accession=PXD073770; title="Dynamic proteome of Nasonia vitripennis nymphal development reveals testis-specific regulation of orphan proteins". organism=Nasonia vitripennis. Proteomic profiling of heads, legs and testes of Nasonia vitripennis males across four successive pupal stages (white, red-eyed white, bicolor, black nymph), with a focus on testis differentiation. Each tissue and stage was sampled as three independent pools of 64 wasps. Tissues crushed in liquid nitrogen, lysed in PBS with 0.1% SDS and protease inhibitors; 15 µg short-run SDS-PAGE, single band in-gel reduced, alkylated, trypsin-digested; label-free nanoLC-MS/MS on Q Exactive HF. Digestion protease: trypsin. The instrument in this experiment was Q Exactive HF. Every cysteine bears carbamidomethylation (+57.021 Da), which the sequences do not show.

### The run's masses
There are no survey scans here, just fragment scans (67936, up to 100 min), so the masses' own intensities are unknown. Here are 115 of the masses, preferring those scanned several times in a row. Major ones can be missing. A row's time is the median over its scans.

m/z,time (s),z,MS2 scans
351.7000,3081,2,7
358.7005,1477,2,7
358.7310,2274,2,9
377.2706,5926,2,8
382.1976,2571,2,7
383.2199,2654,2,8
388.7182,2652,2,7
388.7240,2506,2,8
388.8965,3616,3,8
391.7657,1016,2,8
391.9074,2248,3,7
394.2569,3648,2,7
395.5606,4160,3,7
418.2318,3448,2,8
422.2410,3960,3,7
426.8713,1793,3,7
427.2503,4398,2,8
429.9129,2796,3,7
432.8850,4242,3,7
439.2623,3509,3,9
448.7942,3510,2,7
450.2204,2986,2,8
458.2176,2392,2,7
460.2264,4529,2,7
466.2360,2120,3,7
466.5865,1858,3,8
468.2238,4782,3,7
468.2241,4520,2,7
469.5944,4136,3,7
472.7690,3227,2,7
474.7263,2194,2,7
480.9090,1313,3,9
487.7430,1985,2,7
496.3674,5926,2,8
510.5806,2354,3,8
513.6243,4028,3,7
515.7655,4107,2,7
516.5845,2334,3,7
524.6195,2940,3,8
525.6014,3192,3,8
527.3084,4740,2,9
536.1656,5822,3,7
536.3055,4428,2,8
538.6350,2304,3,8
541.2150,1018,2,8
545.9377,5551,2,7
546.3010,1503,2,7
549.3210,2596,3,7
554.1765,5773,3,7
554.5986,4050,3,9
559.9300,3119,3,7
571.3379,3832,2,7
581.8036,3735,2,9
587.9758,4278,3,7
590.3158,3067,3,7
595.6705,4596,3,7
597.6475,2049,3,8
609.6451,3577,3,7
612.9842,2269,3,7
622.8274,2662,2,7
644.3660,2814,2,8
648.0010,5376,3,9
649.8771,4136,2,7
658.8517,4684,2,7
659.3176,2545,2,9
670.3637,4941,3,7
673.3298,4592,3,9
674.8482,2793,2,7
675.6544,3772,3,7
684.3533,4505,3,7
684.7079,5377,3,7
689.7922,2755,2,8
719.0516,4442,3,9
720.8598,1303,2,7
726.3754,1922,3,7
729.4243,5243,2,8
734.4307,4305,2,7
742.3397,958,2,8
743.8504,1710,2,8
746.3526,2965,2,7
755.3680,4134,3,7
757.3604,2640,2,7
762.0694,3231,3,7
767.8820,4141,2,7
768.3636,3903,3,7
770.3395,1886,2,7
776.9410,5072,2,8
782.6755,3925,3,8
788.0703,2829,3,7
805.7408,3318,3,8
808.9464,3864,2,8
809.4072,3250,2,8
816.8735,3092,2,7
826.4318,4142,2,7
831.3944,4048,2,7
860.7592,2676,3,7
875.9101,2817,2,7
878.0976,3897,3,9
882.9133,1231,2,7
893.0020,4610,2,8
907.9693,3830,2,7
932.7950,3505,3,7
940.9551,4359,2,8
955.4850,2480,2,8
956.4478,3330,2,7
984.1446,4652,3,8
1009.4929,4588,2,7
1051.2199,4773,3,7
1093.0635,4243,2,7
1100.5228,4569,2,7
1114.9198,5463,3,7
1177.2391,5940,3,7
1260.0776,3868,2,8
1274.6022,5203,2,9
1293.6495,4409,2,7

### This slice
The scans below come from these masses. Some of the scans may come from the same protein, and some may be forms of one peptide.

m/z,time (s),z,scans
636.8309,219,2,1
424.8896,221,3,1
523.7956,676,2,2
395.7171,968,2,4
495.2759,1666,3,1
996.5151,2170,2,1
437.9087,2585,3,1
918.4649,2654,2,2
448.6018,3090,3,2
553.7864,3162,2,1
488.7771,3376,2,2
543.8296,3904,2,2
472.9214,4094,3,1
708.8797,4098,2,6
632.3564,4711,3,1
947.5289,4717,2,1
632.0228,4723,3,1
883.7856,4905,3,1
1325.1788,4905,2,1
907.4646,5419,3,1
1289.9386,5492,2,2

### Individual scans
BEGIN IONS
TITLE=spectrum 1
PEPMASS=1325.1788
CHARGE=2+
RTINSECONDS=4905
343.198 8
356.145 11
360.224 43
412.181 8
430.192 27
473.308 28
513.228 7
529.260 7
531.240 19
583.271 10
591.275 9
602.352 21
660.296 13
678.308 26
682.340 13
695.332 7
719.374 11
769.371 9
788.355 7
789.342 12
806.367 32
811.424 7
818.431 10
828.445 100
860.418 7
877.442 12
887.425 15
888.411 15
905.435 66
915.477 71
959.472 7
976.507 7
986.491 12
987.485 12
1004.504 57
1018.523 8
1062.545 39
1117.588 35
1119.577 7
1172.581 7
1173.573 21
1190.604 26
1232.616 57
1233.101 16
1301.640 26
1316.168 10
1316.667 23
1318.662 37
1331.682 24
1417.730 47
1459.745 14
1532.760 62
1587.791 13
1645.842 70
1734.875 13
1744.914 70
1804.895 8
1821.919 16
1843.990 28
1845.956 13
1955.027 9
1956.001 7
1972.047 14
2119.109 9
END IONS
Candidates, best first:
1) ADKDTFQVVLDVQQFSPEEINVK - 0.99
Protein: SHSP domain-containing protein (100118132, A0A7M7G6A0)
Annotated peaks:
* 343.20 = y3-NH3
* 356.15 = int. PEE
* 360.22 = y3
* 412.18 = b4-H2O
* 430.19 = b4
* 473.31 = y4
* 513.23 = b5-H2O
* 531.24 = b5
* 583.27 = int. PEEIN
* 602.35 = y5
* 660.30 = b6-H2O
* 678.31 = b6
* 682.34 = int. PEEINV
* 788.36 = b7-H2O
* 789.34 = b7-NH3
* 806.37 = b7
* 811.42 = y7-NH3
* 828.45 = y7
* 877.44 = a8
* 887.43 = b8-H2O
* 888.41 = b8-NH3
* 905.44 = b8
* 915.48 = y8
* 976.51 = a9
* 986.49 = b9-H2O
* 987.49 = b9-NH3
* 1004.50 = b9
* 1062.55 = y9
* 1117.59 = b10
* 1173.57 = y10-NH3
* 1190.60 = y10
* 1232.62 = b11
* 1301.64 = y11-NH3
* 1316.17 = precursor-H2O 2+
* 1316.67 = precursor-NH3 2+
* 1318.66 = y11
* 1331.68 = b12
* 1417.73 = y12
* 1459.75 = b13
* 1532.76 = y13
* 1587.79 = b14
* 1645.84 = y14
* 1734.88 = b15
* 1744.91 = y15
* 1843.99 = y16
* 1955.03 = y17-NH3
* 1972.05 = y17
* 2119.11 = y18

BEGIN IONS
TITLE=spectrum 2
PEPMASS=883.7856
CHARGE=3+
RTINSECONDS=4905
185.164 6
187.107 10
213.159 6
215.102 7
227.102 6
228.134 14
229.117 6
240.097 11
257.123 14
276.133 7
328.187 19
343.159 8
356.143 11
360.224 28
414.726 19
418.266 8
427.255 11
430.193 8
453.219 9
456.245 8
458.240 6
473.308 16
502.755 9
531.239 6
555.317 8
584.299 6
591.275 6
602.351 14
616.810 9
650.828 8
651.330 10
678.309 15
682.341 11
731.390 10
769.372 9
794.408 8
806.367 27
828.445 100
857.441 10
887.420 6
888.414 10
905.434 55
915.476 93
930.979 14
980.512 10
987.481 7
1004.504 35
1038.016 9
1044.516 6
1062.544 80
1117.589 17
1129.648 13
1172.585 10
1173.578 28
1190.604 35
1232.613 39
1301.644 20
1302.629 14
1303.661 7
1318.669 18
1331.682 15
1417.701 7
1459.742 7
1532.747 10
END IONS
The same neutral mass as scan 1, in a different charge state and at about the same time. Shared peaks include that scan's y4, y5, y7, y8, y9, y10, y11 and y13.
Candidates, best first:
1) ADKDTFQVVLDVQQFSPEEINVK - 0.99
Protein: SHSP domain-containing protein (100118132, A0A7M7G6A0)
Annotated peaks:
* 185.16 = int. VL-CO
* 187.11 = int. DV-CO
* 213.16 = int. VL
* 215.10 = int. DV
* 227.10 = int. PE
* 228.13 = int. QV
* 229.12 = int. LD
* 257.12 = int. QQ
* 276.13 = int. FQ
* 328.19 = int. VLD
* 343.16 = int. DVQ
* 356.14 = int. PEE
* 360.22 = y3
* 414.73 = y7 2+
* 427.26 = int. VVLD
* 430.19 = b4
* 453.22 = b8 2+
* 456.25 = int. LDVQ
* 458.24 = y8 2+
* 473.31 = y4
* 502.76 = b9 2+
* 531.24 = b5
* 602.35 = y5
* 616.81 = b11 2+
* 650.83 = y11-H2O 2+
* 651.33 = y11-H2O 2+ iso1
* 678.31 = b6
* 682.34 = int. PEEINV
* 731.39 = y6
* 794.41 = b14 2+
* 806.37 = b7
* 828.45 = y7
* 887.42 = b8-H2O
* 888.41 = b8-NH3
* 905.43 = b8
* 915.48 = y8
* 987.48 = b9-NH3
* 1004.50 = b9
* 1062.54 = y9
* 1117.59 = b10
* 1172.59 = y10-H2O
* 1173.58 = y10-NH3
* 1190.60 = y10
* 1232.61 = b11
* 1301.64 = y11-NH3
* 1318.67 = y11
* 1331.68 = b12
* 1459.74 = b13
* 1532.75 = y13

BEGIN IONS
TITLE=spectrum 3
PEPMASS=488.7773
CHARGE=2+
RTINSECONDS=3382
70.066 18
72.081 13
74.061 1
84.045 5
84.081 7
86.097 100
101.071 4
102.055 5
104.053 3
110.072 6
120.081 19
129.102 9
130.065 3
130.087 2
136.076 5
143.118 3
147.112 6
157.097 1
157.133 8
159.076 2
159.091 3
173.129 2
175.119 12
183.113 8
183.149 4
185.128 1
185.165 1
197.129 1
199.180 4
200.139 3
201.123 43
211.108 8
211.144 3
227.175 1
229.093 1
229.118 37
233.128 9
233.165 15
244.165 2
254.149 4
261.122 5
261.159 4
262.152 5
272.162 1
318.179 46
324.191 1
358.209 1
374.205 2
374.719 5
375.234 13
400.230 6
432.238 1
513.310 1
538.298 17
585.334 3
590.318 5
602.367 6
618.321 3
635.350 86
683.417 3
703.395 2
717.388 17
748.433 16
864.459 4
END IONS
Candidates, best first:
1) EVLPYLSR - 0.99
Protein: Proline dehydrogenase (A0A7M7QMS9)
Annotated peaks:
* 70.07 = immonium P
* 72.08 = immonium V
* 84.05 = immonium E-H2O
* 86.10 = immonium L/I
* 102.06 = a1
* 136.08 = immonium Y
* 175.12 = y1
* 183.15 = int. LP-CO
* 201.12 = a2
* 211.11 = b2-H2O
* 211.14 = int. LP
* 229.12 = b2
* 233.13 = int. PY-CO
* 261.12 = int. PY
* 262.15 = y2
* 318.18 = y5 2+
* 324.19 = b3-H2O
* 358.21 = y3-NH3
* 374.21 = int. LPY
* 374.72 = y6 2+
* 375.23 = y3
* 538.30 = y4
* 618.32 = y5-NH3
* 635.35 = y5
* 748.43 = y6

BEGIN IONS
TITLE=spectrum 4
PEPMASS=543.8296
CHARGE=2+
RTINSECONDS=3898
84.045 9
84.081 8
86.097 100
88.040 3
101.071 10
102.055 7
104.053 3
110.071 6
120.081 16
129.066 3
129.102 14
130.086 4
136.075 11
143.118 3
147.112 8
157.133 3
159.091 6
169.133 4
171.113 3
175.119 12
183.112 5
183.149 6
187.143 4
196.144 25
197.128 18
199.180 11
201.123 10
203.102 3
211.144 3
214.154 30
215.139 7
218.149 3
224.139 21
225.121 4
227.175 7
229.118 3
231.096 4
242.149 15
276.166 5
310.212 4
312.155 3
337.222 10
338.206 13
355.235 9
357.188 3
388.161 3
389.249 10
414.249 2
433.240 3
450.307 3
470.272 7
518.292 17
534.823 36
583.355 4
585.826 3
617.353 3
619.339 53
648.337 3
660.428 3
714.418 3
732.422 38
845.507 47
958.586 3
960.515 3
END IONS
Candidates, best first:
1) QLLLTEITR - 0.99
Protein: Proline dehydrogenase (A0A7M7QMS9)
Annotated peaks:
* 84.05 = immonium E-H2O
* 86.10 = immonium L/I
* 101.07 = a1
* 102.06 = immonium E
* 175.12 = y1
* 187.14 = int. LT-CO
* 197.13 = int. LT-H2O
* 199.18 = int. LL-CO
* 203.10 = int. TE-CO
* 214.15 = a2
* 215.14 = int. LT
* 224.14 = b2-H2O
* 225.12 = b2-NH3
* 227.18 = int. LL
* 231.10 = int. TE
* 242.15 = b2
* 276.17 = y2
* 337.22 = b3-H2O
* 338.21 = b3-NH3
* 355.24 = b3
* 389.25 = y3
* 414.25 = y7-H2O 2+
* 450.31 = b4-H2O
* 518.29 = y4
* 534.82 = precursor-H2O 2+
* 619.34 = y5
* 714.42 = y6-H2O
* 732.42 = y6
* 845.51 = y7
* 958.59 = y8

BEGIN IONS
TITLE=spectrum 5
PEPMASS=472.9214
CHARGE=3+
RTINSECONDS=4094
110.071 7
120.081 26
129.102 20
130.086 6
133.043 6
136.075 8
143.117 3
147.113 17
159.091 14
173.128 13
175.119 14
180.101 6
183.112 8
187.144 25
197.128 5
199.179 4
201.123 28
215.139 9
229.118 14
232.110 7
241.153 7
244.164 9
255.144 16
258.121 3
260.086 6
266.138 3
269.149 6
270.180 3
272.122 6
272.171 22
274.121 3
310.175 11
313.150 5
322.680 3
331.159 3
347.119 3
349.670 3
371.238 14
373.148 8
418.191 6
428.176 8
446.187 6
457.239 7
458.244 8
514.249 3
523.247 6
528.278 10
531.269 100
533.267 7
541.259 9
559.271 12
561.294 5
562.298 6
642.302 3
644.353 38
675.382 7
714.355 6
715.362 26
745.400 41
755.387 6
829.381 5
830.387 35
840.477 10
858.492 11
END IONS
Candidates, best first:
1) LSSDGVLTICVPR - 0.99
Protein: SHSP domain-containing protein (100118132, A0A7M7G6A0)
Annotated peaks:
* 133.04 = immonium C(cam)
* 173.13 = a2
* 175.12 = y1
* 183.11 = b2-H2O
* 187.14 = int. LT-CO
* 197.13 = int. VP
* 201.12 = b2
* 215.14 = int. LT
* 255.14 = y2-NH3
* 260.09 = int. SDG
* 266.14 = y4 2+
* 270.18 = int. GVL
* 272.12 = int. DGV
* 272.17 = y2
* 274.12 = int. IC
* 322.68 = y5 2+
* 347.12 = int. SSDG
* 371.24 = y3
* 531.27 = y4
* 541.26 = b6-H2O
* 559.27 = b6
* 644.35 = y5
* 745.40 = y6
* 755.39 = b8-H2O
* 840.48 = y7-H2O
* 858.49 = y7
Another precursor seems to contribute: IDWAFYK (2+), giving y1 147.11, b2 229.12, y2 310.18, y3 457.24, y4 528.28, y5 714.36, y6 829.38

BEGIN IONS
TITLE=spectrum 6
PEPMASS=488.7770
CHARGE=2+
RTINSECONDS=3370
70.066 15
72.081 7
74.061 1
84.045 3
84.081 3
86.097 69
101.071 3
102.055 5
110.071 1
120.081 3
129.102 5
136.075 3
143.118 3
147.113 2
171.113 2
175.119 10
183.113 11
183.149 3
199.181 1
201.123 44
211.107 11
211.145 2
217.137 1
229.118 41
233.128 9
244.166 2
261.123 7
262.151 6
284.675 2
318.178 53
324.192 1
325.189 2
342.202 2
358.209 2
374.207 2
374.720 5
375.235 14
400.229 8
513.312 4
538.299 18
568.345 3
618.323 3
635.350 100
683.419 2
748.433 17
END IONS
Same precursor as scan 3 and at about the same time. Recurring here: scan 3's y1, y2, y3, y4, y5, y5 2+, y6 and y6 2+.
Candidates, best first:
1) EVLPYLSR - 0.99
Protein: Proline dehydrogenase (A0A7M7QMS9)
Annotated peaks:
* 70.07 = immonium P
* 72.08 = immonium V
* 84.05 = immonium E-H2O
* 86.10 = immonium L/I
* 102.06 = a1
* 136.08 = immonium Y
* 175.12 = y1
* 183.15 = int. LP-CO
* 201.12 = a2
* 211.11 = b2-H2O
* 211.15 = int. LP
* 229.12 = b2
* 233.13 = int. PY-CO
* 261.12 = int. PY
* 262.15 = y2
* 318.18 = y5 2+
* 324.19 = b3-H2O
* 342.20 = b3
* 358.21 = y3-NH3
* 374.21 = int. LPY
* 374.72 = y6 2+
* 375.24 = y3
* 538.30 = y4
* 618.32 = y5-NH3
* 635.35 = y5
* 748.43 = y6

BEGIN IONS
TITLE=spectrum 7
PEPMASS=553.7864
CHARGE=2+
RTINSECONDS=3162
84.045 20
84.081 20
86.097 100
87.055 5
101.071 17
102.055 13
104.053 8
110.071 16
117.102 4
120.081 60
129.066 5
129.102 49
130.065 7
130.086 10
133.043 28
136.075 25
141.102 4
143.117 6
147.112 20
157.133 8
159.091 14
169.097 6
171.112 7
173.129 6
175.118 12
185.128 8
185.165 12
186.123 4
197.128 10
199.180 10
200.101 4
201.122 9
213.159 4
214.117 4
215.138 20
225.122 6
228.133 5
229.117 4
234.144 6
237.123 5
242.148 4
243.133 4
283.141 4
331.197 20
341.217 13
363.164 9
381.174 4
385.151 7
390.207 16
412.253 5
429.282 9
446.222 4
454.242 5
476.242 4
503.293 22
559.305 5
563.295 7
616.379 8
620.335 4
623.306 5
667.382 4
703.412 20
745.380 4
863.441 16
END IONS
Candidates, best first:
1) ELCSLLTNR at M+1 - 0.90
2) VNCLLCLSK - 0.05
More than one sequence is compatible with the scan.
Protein: UBR-type domain-containing protein (A0A7M7QLY0)
Annotated peaks under the best match:
* 84.05 = immonium E-H2O
* 86.10 = immonium L/I
* 87.06 = immonium N
* 102.06 = a1
* 133.04 = immonium C(cam)
* 175.12 = y1
* 215.14 = a2
* 225.12 = b2-H2O
* 243.13 = b2
* 385.15 = b3-H2O
* 390.21 = y3
* 503.29 = y4
* 616.38 = y5
* 703.41 = y6
* 863.44 = y7

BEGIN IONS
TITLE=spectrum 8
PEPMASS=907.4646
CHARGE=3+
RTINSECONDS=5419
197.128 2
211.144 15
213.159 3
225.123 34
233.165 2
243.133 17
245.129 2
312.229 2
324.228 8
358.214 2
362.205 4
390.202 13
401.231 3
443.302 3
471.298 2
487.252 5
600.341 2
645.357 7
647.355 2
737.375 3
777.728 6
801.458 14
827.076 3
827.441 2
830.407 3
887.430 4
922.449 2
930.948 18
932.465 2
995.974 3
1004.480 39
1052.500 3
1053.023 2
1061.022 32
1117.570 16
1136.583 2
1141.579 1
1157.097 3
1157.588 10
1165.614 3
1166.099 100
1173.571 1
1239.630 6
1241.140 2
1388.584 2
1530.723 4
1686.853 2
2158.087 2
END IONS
Candidates, best first:
1) [Acetyl]-SLFPLLFSNWWEELDRPHHVR - 0.99
Protein: SHSP domain-containing protein (100118132, A0A7M7G6A0)
Annotated peaks:
* 211.14 = int. PL
* 225.12 = b2-H2O
* 243.13 = b2
* 245.13 = int. FP
* 324.23 = int. PLL
* 358.21 = int. LFP
* 362.21 = a3
* 390.20 = b3
* 401.23 = y6 2+
* 471.30 = int. LFPL
* 487.25 = b4
* 600.34 = b5
* 645.36 = y5
* 737.38 = y11 2+
* 777.73 = y18 3+
* 801.46 = y6
* 830.41 = y12 2+
* 887.43 = y13 2+
* 930.95 = y14 2+
* 995.97 = y15-NH3 2+
* 1004.48 = y15 2+
* 1052.50 = y16-NH3 2+
* 1061.02 = y16 2+
* 1117.57 = y17 2+
* 1141.58 = y9-NH3
* 1157.10 = y18-H2O 2+
* 1157.59 = y18-NH3 2+
* 1166.10 = y18 2+
* 1239.63 = y19 2+

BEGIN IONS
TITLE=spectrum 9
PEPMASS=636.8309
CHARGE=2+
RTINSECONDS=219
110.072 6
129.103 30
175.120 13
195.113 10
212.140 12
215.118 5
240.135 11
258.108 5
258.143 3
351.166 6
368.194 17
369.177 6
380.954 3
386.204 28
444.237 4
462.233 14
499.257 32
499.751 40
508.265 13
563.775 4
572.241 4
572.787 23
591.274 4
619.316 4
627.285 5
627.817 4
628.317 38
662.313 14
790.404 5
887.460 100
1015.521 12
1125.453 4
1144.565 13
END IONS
Candidates, best first:
1) KEQPKAEGTER - 0.99
Protein: SHSP domain-containing protein (100118132, A0A7M7G6A0)
Annotated peaks:
* 175.12 = y1
* 240.14 = b2-H2O
* 258.11 = int. EQ
* 258.14 = b2
* 368.19 = b3-H2O
* 369.18 = b3-NH3
* 386.20 = b3
* 444.24 = y8 2+
* 462.23 = y4
* 499.26 = y9-H2O 2+
* 499.75 = y9-NH3 2+
* 508.27 = y9 2+
* 563.78 = y10-H2O 2+
* 572.79 = y10 2+
* 591.27 = y5
* 628.32 = precursor-NH3 2+
* 662.31 = y6
* 790.40 = y7
* 887.46 = y8
* 1015.52 = y9
* 1144.57 = y10

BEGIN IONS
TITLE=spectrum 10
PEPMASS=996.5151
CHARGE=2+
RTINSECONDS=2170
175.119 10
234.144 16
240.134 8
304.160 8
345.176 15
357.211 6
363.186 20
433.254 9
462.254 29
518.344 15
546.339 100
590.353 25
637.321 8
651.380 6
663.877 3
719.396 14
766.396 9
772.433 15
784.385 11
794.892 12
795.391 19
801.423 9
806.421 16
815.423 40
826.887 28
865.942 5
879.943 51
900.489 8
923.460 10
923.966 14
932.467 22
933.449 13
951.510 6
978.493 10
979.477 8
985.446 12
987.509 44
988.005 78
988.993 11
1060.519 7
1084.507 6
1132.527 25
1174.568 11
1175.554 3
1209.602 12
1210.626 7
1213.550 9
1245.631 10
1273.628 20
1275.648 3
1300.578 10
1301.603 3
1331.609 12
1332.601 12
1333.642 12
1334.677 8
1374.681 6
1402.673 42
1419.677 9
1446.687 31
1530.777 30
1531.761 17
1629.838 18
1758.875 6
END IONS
Candidates, best first:
1) RYLIPEQCNVEKVESK - 0.99
Protein: SHSP domain-containing protein (100118132, A0A7M7G6A0)
Annotated peaks:
* 234.14 = y2
* 345.18 = y3-H2O
* 357.21 = int. VEK
* 363.19 = y3
* 433.25 = b3
* 462.25 = y4
* 518.34 = a4
* 546.34 = b4
* 590.35 = y5
* 637.32 = b10 2+
* 719.40 = y6
* 772.43 = b6
* 801.42 = y7-NH3
* 806.42 = b13-H2O 2+
* 815.42 = b13 2+
* 879.94 = b14 2+
* 900.49 = b7
* 923.46 = b15 2+
* 923.97 = b15 2+ iso1
* 987.51 = precursor-H2O 2+
* 988.01 = precursor-NH3 2+
* 1060.52 = b8
* 1174.57 = b9
* 1245.63 = a10
* 1273.63 = b10
* 1331.61 = y11-H2O
* 1332.60 = y11-NH3
* 1374.68 = a11
* 1402.67 = b11
* 1446.69 = y12
* 1530.78 = b12
* 1629.84 = b13
* 1758.88 = b14

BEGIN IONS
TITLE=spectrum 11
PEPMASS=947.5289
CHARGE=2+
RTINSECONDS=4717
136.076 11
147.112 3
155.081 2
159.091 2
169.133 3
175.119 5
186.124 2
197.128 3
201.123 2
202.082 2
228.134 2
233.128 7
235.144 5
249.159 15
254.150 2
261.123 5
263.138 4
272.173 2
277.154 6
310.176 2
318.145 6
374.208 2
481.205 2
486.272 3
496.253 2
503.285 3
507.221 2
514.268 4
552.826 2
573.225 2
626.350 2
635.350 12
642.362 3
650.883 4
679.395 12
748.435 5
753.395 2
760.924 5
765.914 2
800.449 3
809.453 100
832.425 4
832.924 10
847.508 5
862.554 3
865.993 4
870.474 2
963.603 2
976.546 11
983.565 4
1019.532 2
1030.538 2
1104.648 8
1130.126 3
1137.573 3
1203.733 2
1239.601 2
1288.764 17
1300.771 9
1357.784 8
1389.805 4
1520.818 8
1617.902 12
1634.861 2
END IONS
Against scan 3, this peptide measures about 917.50 Da heavier. The peaks in common include scan 3's y1, y5 and y6.
Candidates, best first:
1) YIPYGPVKEVLPYLSR - 0.99
Protein: Proline dehydrogenase (A0A7M7QMS9)
Annotated peaks:
* 136.08 = immonium Y
* 155.08 = int. GP
* 169.13 = int. PV-CO
* 175.12 = y1
* 197.13 = int. PV
* 201.12 = int. LS
* 233.13 = int. PY-CO
* 249.16 = a2
* 254.15 = int. GPV
* 261.12 = int. PY
* 277.15 = b2
* 318.15 = int. PYG
* 374.21 = b3
* 514.27 = int. PYGPV
* 552.83 = y9 2+
* 635.35 = y5
* 642.36 = y11-NH3 2+
* 650.88 = y11 2+
* 679.40 = y12 2+
* 748.44 = y6
* 760.92 = y13 2+
* 800.45 = y14-H2O 2+
* 809.45 = y14 2+
* 847.51 = y7
* 865.99 = y15 2+
* 976.55 = y8
* 1030.54 = b9-NH3
* 1104.65 = y9
* 1300.77 = y11
* 1357.78 = y12
* 1617.90 = y14

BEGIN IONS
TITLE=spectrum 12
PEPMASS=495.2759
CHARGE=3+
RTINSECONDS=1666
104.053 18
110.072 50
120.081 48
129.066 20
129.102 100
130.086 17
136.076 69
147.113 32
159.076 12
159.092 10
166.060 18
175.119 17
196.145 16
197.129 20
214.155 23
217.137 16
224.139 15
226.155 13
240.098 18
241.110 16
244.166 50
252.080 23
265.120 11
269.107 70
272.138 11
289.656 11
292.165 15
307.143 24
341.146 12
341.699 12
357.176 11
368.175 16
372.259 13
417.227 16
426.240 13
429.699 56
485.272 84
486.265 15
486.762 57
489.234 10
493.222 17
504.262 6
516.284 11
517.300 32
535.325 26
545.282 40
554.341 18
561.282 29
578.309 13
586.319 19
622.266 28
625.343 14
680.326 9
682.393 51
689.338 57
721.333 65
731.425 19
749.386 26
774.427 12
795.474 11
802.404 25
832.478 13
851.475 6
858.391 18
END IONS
Candidates, best first:
1) RLM[Oxidation]SGQIFYKPK - 0.99
Protein: Proline dehydrogenase (A0A7M7QMS9)
Annotated peaks:
* 104.05 = immonium M
* 120.08 = immonium F
* 129.10 = y1-H2O
* 130.09 = y1-NH3
* 136.08 = immonium Y
* 147.11 = y1
* 226.16 = y2-H2O
* 244.17 = y2
* 272.14 = b5-H2O 2+
* 341.70 = y5 2+
* 372.26 = y3
* 417.23 = b3
* 504.26 = b4
* 535.33 = y4
* 561.28 = b5
* 625.34 = b6-CH4SO
* 682.39 = y5
* 689.34 = b6
* 795.47 = y6

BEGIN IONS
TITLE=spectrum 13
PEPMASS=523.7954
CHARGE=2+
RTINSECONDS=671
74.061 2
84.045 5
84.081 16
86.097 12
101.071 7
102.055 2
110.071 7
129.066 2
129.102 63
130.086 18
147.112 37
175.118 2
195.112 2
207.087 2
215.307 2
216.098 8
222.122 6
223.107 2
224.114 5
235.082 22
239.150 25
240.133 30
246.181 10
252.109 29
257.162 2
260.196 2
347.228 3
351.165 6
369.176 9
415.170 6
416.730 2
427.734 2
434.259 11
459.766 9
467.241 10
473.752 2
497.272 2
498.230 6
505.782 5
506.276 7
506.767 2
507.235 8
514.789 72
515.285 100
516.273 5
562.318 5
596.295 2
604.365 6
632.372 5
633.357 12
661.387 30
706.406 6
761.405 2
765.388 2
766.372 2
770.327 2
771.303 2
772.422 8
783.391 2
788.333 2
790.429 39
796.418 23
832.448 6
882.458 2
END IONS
Candidates, best first:
1) QKEGGISTVK - 0.99
Protein: SHSP domain-containing protein (100118132, A0A7M7G6A0)
Annotated peaks:
* 74.06 = immonium T
* 84.05 = immonium E-H2O
* 84.08 = immonium K-NH3
* 86.10 = immonium L/I
* 101.07 = a1
* 102.06 = immonium E
* 129.10 = y1-H2O
* 130.09 = y1-NH3
* 147.11 = y1
* 239.15 = b2-H2O
* 240.13 = b2-NH3
* 246.18 = y2
* 257.16 = b2
* 347.23 = y3
* 369.18 = b3-NH3
* 434.26 = y4
* 459.77 = y9 2+
* 514.79 = precursor-H2O 2+
* 515.29 = precursor-NH3 2+
* 604.37 = y6
* 661.39 = y7
* 772.42 = y8-H2O
* 783.39 = b8-H2O
* 790.43 = y8
* 882.46 = b9-H2O
Another precursor seems to contribute: NHYASSQIK (2+), giving b2 252.11, y2 260.20, b3 415.17, y5 562.32, y6 633.36, b7 788.33, y7 796.42

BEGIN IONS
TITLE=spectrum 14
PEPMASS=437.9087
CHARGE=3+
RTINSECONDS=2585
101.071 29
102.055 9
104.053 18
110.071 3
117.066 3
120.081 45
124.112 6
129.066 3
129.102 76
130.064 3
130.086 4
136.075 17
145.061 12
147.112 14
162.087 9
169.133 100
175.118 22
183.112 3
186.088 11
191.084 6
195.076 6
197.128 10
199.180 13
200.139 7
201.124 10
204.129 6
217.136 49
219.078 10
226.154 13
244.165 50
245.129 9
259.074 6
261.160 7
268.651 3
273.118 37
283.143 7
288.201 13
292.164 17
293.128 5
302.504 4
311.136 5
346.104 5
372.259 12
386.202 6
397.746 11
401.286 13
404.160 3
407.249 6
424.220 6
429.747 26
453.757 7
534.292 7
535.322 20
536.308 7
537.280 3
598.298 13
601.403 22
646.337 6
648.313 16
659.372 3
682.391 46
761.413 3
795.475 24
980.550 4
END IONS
Compared with scan 12, this peptide measures about 172.10 Da lighter. Shared peaks include scan 12's y1, y2, y3, y4, y5 and y6. Shifted by that mass: scan 12's b3 to 245.13 (b2 here).
Candidates, best first:
1) LMSGQIFYKPK - 0.99
Protein: Proline dehydrogenase (A0A7M7QMS9)
Annotated peaks:
* 101.07 = immonium Q
* 104.05 = immonium M
* 120.08 = immonium F
* 129.10 = y1-H2O
* 130.09 = y1-NH3
* 136.08 = immonium Y
* 147.11 = y1
* 217.14 = a2
* 226.15 = y2-H2O
* 244.17 = y2
* 245.13 = b2
* 273.12 = int. SGQ
* 372.26 = y3
* 386.20 = int. SGQI
* 404.16 = int. MSGQ
* 424.22 = int. IFY
* 453.76 = y7-NH3 2+
* 534.29 = y9 2+
* 535.32 = y4
* 682.39 = y5
* 795.48 = y6
* 980.55 = y8

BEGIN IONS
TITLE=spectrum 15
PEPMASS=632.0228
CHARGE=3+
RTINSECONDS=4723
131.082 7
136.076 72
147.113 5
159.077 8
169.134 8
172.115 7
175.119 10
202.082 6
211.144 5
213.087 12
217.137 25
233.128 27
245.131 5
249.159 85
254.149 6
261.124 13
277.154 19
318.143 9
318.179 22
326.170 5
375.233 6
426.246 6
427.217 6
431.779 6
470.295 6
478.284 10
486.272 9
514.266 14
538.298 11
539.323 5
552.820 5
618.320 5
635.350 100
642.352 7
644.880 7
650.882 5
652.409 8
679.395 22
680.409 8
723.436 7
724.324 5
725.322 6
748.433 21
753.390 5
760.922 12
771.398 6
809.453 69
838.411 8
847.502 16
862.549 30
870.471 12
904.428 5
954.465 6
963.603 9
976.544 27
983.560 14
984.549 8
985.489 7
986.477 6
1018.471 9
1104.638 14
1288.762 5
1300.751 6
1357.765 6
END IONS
Same neutral mass as scan 11, at another charge and at about the same time. Shared peaks include scan 11's y9, y9 2+, y11, y11 2+, y12, y12 2+, y13 2+ and y14 2+.
Candidates, best first:
1) YIPYGPVKEVLPYLSR - 0.99
Protein: Proline dehydrogenase (A0A7M7QMS9)
Annotated peaks:
* 136.08 = immonium Y
* 175.12 = y1
* 211.14 = int. IP
* 233.13 = int. PY-CO
* 249.16 = a2
* 254.15 = int. GPV
* 261.12 = int. PY
* 277.15 = b2
* 318.14 = int. PYG
* 318.18 = y5 2+
* 375.23 = y3
* 470.30 = int. KEVL
* 514.27 = int. PYGPV
* 538.30 = y4
* 552.82 = y9 2+
* 618.32 = y5-NH3
* 635.35 = y5
* 650.88 = y11 2+
* 679.40 = y12 2+
* 748.43 = y6
* 760.92 = y13 2+
* 809.45 = y14 2+
* 847.50 = y7
* 976.54 = y8
* 1104.64 = y9
* 1300.75 = y11
* 1357.77 = y12

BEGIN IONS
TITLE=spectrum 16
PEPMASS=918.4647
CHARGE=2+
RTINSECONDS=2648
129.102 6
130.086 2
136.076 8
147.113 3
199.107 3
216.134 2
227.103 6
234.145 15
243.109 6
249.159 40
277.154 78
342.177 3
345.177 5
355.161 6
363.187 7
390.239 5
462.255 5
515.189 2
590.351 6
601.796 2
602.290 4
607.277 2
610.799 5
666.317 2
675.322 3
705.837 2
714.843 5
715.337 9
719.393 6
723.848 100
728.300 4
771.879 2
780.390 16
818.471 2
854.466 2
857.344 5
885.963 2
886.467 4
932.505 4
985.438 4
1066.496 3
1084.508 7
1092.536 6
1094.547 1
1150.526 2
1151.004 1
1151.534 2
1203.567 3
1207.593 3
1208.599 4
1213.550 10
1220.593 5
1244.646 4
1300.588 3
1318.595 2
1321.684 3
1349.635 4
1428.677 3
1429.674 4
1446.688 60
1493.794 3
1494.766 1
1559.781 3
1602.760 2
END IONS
Relative to scan 10, this peptide measures about 156.10 Da lighter. The peaks in common include that scan's y2, y3, y4, y5, y6 and y12. Shifted by that mass: scan 10's b3 to 277.15 (b2 here), b4 to 390.24 (b3 here).
Candidates, best first:
1) YLIPEQCNVEKVESK - 0.99
Protein: SHSP domain-containing protein (100118132, A0A7M7G6A0)
Annotated peaks:
* 129.10 = y1-H2O
* 130.09 = y1-NH3
* 136.08 = immonium Y
* 147.11 = y1
* 199.11 = int. PE-CO
* 216.13 = y2-H2O
* 227.10 = int. PE
* 234.15 = y2
* 249.16 = a2
* 277.15 = b2
* 345.18 = y3-H2O
* 355.16 = int. PEQ
* 363.19 = y3
* 390.24 = b3
* 462.26 = y4
* 515.19 = int. PEQC
* 590.35 = y5
* 601.80 = y10-H2O 2+
* 602.29 = y10-NH3 2+
* 610.80 = y10 2+
* 666.32 = y11-H2O 2+
* 675.32 = y11 2+
* 714.84 = y12-H2O 2+
* 715.34 = y12-NH3 2+
* 719.39 = y6
* 723.85 = y12 2+
* 728.30 = int. PEQCNV
* 771.88 = y13-NH3 2+
* 780.39 = y13 2+
* 932.51 = y8
* 1092.54 = y9
* 1203.57 = y10-NH3
* 1220.59 = y10
* 1349.64 = y11
* 1428.68 = y12-H2O
* 1429.67 = y12-NH3
* 1446.69 = y12
* 1559.78 = y13

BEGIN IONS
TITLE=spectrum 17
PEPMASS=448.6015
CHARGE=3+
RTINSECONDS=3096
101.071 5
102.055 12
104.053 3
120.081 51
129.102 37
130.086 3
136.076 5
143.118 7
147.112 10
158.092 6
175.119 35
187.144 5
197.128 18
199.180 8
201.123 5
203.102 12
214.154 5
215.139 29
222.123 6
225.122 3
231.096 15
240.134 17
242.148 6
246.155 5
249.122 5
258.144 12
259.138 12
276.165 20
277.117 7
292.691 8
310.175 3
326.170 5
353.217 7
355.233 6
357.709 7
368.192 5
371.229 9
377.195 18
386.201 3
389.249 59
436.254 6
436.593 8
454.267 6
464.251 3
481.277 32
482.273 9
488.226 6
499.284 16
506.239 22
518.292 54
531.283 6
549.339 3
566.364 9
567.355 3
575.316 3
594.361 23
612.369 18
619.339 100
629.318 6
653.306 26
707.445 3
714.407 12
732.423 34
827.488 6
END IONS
Against scan 4, the neutral mass is about 257.14 Da heavier. Shared peaks include that scan's y1, y2, y3, y4, y5 and y6. Shifted by that mass: that scan's b2 to 499.28 (b4 here), b3 to 612.37 (b5 here).
Candidates, best first:
1) EKQLLLTEITR - 0.99
Protein: Proline dehydrogenase (A0A7M7QMS9)
Annotated peaks:
* 101.07 = immonium Q
* 102.06 = a1
* 158.09 = y1-NH3
* 175.12 = y1
* 187.14 = int. LT-CO
* 197.13 = int. LT-H2O
* 203.10 = int. TE-CO
* 214.15 = int. QL-CO
* 215.14 = int. LT
* 231.10 = int. TE
* 240.13 = b2-H2O
* 242.15 = int. QL
* 258.14 = b2
* 259.14 = y2-NH3
* 276.17 = y2
* 310.18 = y5 2+
* 355.23 = int. QLL
* 357.71 = y6-H2O 2+
* 368.19 = b3-H2O
* 386.20 = b3
* 389.25 = y3
* 481.28 = b4-H2O
* 499.28 = b4
* 518.29 = y4
* 594.36 = b5-H2O
* 612.37 = b5
* 619.34 = y5
* 707.45 = b6-H2O
* 714.41 = y6-H2O
* 732.42 = y6

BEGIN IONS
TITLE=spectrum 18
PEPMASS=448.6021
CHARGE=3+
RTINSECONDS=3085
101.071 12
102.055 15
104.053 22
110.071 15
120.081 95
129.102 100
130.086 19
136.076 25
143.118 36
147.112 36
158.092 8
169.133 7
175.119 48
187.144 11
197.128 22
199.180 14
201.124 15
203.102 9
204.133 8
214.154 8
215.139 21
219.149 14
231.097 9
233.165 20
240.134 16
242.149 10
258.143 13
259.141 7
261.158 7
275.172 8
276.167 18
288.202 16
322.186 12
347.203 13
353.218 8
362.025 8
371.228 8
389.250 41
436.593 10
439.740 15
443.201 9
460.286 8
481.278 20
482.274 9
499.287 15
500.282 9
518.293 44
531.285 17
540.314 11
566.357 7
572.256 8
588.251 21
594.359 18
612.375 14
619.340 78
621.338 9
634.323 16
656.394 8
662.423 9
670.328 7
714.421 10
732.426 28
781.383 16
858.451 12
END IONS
Same precursor as scan 17 and at about the same time. Recurring here: that scan's b4, b5, y1, y2, y3, y4, y5 and y6.
Candidates, best first:
1) EKQLLLTEITR - 0.90
2) EKLQLLTEITR - 0.10
Two adjacent residues could be the other way round.
Protein: Proline dehydrogenase (A0A7M7QMS9)
Annotated peaks under the best match:
* 101.07 = immonium Q
* 102.06 = a1
* 158.09 = y1-NH3
* 175.12 = y1
* 240.13 = b2-H2O
* 258.14 = b2
* 259.14 = y2-NH3
* 276.17 = y2
* 389.25 = y3
* 481.28 = b4-H2O
* 499.29 = b4
* 500.28 = y4-H2O
* 518.29 = y4
* 594.36 = b5-H2O
* 612.38 = b5
* 619.34 = y5
* 714.42 = y6-H2O
* 732.43 = y6

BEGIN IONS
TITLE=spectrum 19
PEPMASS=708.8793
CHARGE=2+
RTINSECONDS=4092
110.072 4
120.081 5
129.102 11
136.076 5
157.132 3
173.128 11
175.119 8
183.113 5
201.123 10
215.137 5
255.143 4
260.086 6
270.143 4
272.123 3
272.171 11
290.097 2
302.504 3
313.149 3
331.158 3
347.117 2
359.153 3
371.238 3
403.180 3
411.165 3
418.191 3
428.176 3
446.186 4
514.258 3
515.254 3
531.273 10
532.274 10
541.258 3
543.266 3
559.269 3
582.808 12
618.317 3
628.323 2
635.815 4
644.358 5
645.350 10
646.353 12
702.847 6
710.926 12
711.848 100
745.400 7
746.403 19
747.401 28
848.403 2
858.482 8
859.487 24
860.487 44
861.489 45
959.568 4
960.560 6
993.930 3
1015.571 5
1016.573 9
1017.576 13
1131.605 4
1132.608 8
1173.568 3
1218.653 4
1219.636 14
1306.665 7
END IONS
The same neutral mass as scan 5, at another charge and at about the same time. Recurring here: scan 5's b6, y1, y2, y3, y4, y5, y6 and y7.
Candidates, best first:
1) LSSDGVLTICVPR - 0.99
Protein: SHSP domain-containing protein (100118132, A0A7M7G6A0)
Annotated peaks:
* 173.13 = a2
* 175.12 = y1
* 183.11 = b2-H2O
* 201.12 = b2
* 255.14 = y2-NH3
* 270.14 = b3-H2O
* 272.17 = y2
* 371.24 = y3
* 403.18 = b4
* 531.27 = y4
* 541.26 = b6-H2O
* 559.27 = b6
* 644.36 = y5
* 745.40 = y6
* 858.48 = y7

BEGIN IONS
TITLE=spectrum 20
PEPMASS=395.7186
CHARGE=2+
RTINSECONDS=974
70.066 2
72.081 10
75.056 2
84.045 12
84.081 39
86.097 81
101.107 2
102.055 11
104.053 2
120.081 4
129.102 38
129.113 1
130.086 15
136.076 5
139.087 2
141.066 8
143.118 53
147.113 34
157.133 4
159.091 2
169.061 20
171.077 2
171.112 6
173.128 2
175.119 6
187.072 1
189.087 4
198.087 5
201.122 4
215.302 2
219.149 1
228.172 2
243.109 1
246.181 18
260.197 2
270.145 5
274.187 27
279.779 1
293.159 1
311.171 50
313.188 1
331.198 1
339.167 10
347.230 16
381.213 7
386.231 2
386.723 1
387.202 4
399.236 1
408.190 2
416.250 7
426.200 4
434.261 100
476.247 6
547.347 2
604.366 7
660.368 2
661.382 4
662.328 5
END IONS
Against scan 13, this peptide measures about 256.15 Da lighter. Shared peaks include scan 13's y1, y2, y3, y4, y6 and y7.
Candidates, best first:
1) EGGISTVK - 0.99
Protein: SHSP domain-containing protein (100118132, A0A7M7G6A0)
Annotated peaks:
* 72.08 = immonium V
* 84.05 = immonium E-H2O
* 84.08 = immonium K-NH3
* 86.10 = immonium L/I
* 101.11 = immonium K
* 102.06 = a1
* 129.10 = y1-H2O
* 130.09 = y1-NH3
* 143.12 = int. GI-CO
* 147.11 = y1
* 169.06 = b2-H2O
* 171.08 = int. ST-H2O
* 171.11 = int. GI
* 173.13 = int. IS-CO
* 187.07 = b2
* 189.09 = int. ST
* 201.12 = int. IS
* 228.17 = y2-H2O
* 246.18 = y2
* 331.20 = y7 2+
* 339.17 = b4-H2O
* 347.23 = y3
* 387.20 = precursor-NH3 2+
* 416.25 = y4-H2O
* 426.20 = b5-H2O
* 434.26 = y4
* 547.35 = y5
* 604.37 = y6
* 661.38 = y7

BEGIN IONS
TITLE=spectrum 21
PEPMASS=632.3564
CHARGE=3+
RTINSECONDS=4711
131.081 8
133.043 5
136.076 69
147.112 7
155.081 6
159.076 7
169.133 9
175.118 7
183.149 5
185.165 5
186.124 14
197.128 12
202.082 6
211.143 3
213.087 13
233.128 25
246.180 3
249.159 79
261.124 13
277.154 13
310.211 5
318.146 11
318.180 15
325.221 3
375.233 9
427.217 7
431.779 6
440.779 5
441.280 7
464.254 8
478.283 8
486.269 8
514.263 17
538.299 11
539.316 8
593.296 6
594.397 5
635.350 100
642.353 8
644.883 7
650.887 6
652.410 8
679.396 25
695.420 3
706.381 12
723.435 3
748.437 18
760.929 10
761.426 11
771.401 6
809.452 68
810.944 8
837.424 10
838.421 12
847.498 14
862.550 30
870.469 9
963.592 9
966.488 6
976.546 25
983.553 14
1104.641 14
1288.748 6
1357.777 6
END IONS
Candidates, best first:
1) YIPYGPVKEVLPYLSR at M+1 - 0.99
Protein: Proline dehydrogenase (A0A7M7QMS9)
Annotated peaks:
* 136.08 = immonium Y
* 155.08 = int. GP
* 169.13 = int. PV-CO
* 175.12 = y1
* 183.15 = int. IP-CO
* 197.13 = int. PV
* 211.14 = int. IP
* 233.13 = int. PY-CO
* 249.16 = a2
* 261.12 = int. PY
* 277.15 = b2
* 310.21 = int. VLP
* 318.15 = int. PYG
* 318.18 = y5 2+
* 325.22 = int. PVK
* 375.23 = y3
* 514.26 = int. PYGPV
* 538.30 = y4
* 635.35 = y5
* 650.89 = y11 2+
* 679.40 = y12 2+
* 748.44 = y6
* 760.93 = y13 2+
* 761.43 = y13 2+ iso1
* 809.45 = y14 2+
* 847.50 = y7
* 976.55 = y8
* 1104.64 = y9
* 1357.78 = y12

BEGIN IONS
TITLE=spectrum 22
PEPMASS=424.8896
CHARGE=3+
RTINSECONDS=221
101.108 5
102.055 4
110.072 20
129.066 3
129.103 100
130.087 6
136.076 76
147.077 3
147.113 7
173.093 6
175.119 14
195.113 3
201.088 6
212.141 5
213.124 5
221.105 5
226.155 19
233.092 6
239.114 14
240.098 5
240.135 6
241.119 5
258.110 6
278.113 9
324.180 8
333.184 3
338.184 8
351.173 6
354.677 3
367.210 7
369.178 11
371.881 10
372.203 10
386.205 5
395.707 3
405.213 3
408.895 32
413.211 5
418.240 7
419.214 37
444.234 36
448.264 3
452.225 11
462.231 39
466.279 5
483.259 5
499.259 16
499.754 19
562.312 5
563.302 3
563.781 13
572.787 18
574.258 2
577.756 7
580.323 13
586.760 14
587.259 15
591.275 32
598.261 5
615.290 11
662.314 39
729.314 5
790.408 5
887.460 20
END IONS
The same neutral mass as scan 9, in a different charge state and at about the same time. Recurring here: that scan's y1, y4, y5, y6, y7, y8, y8 2+ and y10 2+.
Candidates, best first:
1) KEQPKAEGTER - 0.99
Protein: SHSP domain-containing protein (100118132, A0A7M7G6A0)
Annotated peaks:
* 101.11 = a1
* 102.06 = immonium E
* 173.09 = int. AE-CO
* 175.12 = y1
* 201.09 = int. AE
* 226.16 = int. PK
* 240.10 = int. EQ-H2O
* 240.14 = b2-H2O
* 241.12 = b2-NH3
* 258.11 = int. EQ
* 333.18 = b6-NH3 2+
* 369.18 = b3-NH3
* 386.21 = b3
* 395.71 = y7 2+
* 405.21 = y3
* 419.21 = precursor-NH3 3+
* 444.23 = y8 2+
* 462.23 = y4
* 483.26 = b4
* 499.26 = y9-H2O 2+
* 499.75 = y9-NH3 2+
* 563.78 = y10-H2O 2+
* 572.79 = y10 2+
* 591.28 = y5
* 662.31 = y6
* 790.41 = y7
* 887.46 = y8

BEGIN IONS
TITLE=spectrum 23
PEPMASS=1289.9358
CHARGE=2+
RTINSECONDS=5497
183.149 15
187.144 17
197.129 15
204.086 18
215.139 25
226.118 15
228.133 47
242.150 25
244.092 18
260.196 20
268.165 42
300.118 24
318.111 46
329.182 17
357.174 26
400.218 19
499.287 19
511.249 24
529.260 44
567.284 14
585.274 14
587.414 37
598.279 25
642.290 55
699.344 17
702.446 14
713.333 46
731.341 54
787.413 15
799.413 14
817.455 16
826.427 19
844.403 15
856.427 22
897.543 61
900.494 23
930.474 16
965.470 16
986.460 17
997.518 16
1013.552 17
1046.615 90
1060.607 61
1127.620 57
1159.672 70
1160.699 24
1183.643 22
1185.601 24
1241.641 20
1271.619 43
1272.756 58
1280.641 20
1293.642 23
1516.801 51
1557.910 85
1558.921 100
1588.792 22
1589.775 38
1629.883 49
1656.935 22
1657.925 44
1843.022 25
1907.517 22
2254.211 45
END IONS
Candidates, best first: no reliable match

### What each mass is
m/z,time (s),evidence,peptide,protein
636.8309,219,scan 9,KEQPKAEGTER,SHSP domain-containing protein (A0A7M7G6A0)
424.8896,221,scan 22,KEQPKAEGTER,SHSP domain-containing protein (A0A7M7G6A0)
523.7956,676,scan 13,QKEGGISTVK,SHSP domain-containing protein (A0A7M7G6A0)
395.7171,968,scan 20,EGGISTVK,SHSP domain-containing protein (A0A7M7G6A0)
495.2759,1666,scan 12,RLM[Oxidation]SGQIFYKPK,Proline dehydrogenase (A0A7M7QMS9)
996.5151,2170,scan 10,RYLIPEQCNVEKVESK,SHSP domain-containing protein (A0A7M7G6A0)
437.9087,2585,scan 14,LMSGQIFYKPK,Proline dehydrogenase (A0A7M7QMS9)
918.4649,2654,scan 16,YLIPEQCNVEKVESK,SHSP domain-containing protein (A0A7M7G6A0)
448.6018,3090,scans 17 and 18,EKQLLLTEITR,Proline dehydrogenase (A0A7M7QMS9)
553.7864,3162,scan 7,ELCSLLTNR at M+1,UBR-type domain-containing protein (A0A7M7QLY0)
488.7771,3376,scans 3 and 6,EVLPYLSR,Proline dehydrogenase (A0A7M7QMS9)
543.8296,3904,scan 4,QLLLTEITR,Proline dehydrogenase (A0A7M7QMS9)
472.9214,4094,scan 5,LSSDGVLTICVPR,SHSP domain-containing protein (A0A7M7G6A0)
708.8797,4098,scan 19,LSSDGVLTICVPR,SHSP domain-containing protein (A0A7M7G6A0)
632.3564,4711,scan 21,YIPYGPVKEVLPYLSR at M+1,Proline dehydrogenase (A0A7M7QMS9)
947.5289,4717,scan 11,YIPYGPVKEVLPYLSR,Proline dehydrogenase (A0A7M7QMS9)
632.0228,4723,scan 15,YIPYGPVKEVLPYLSR,Proline dehydrogenase (A0A7M7QMS9)
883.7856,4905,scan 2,ADKDTFQVVLDVQQFSPEEINVK,SHSP domain-containing protein (A0A7M7G6A0)
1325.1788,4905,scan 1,ADKDTFQVVLDVQQFSPEEINVK,SHSP domain-containing protein (A0A7M7G6A0)
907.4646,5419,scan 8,[Acetyl]-SLFPLLFSNWWEELDRPHHVR,SHSP domain-containing protein (A0A7M7G6A0)
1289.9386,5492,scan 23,unknown,-

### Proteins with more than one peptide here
- Scans 1, 2, 5, 8, 9, 10, 13, 16, 19, 20 and 22: 8 peptides of SHSP domain-containing protein (100118132, A0A7M7G6A0). These scans cover residues 2-22, 81-113 and 142-181 of its 208 residues.
- Scans 3, 4, 6, 11, 12, 14, 15, 17, 18 and 21: 6 peptides of Proline dehydrogenase (A0A7M7QMS9). These scans cover residues 553-568 and 583-605 of its 611 residues.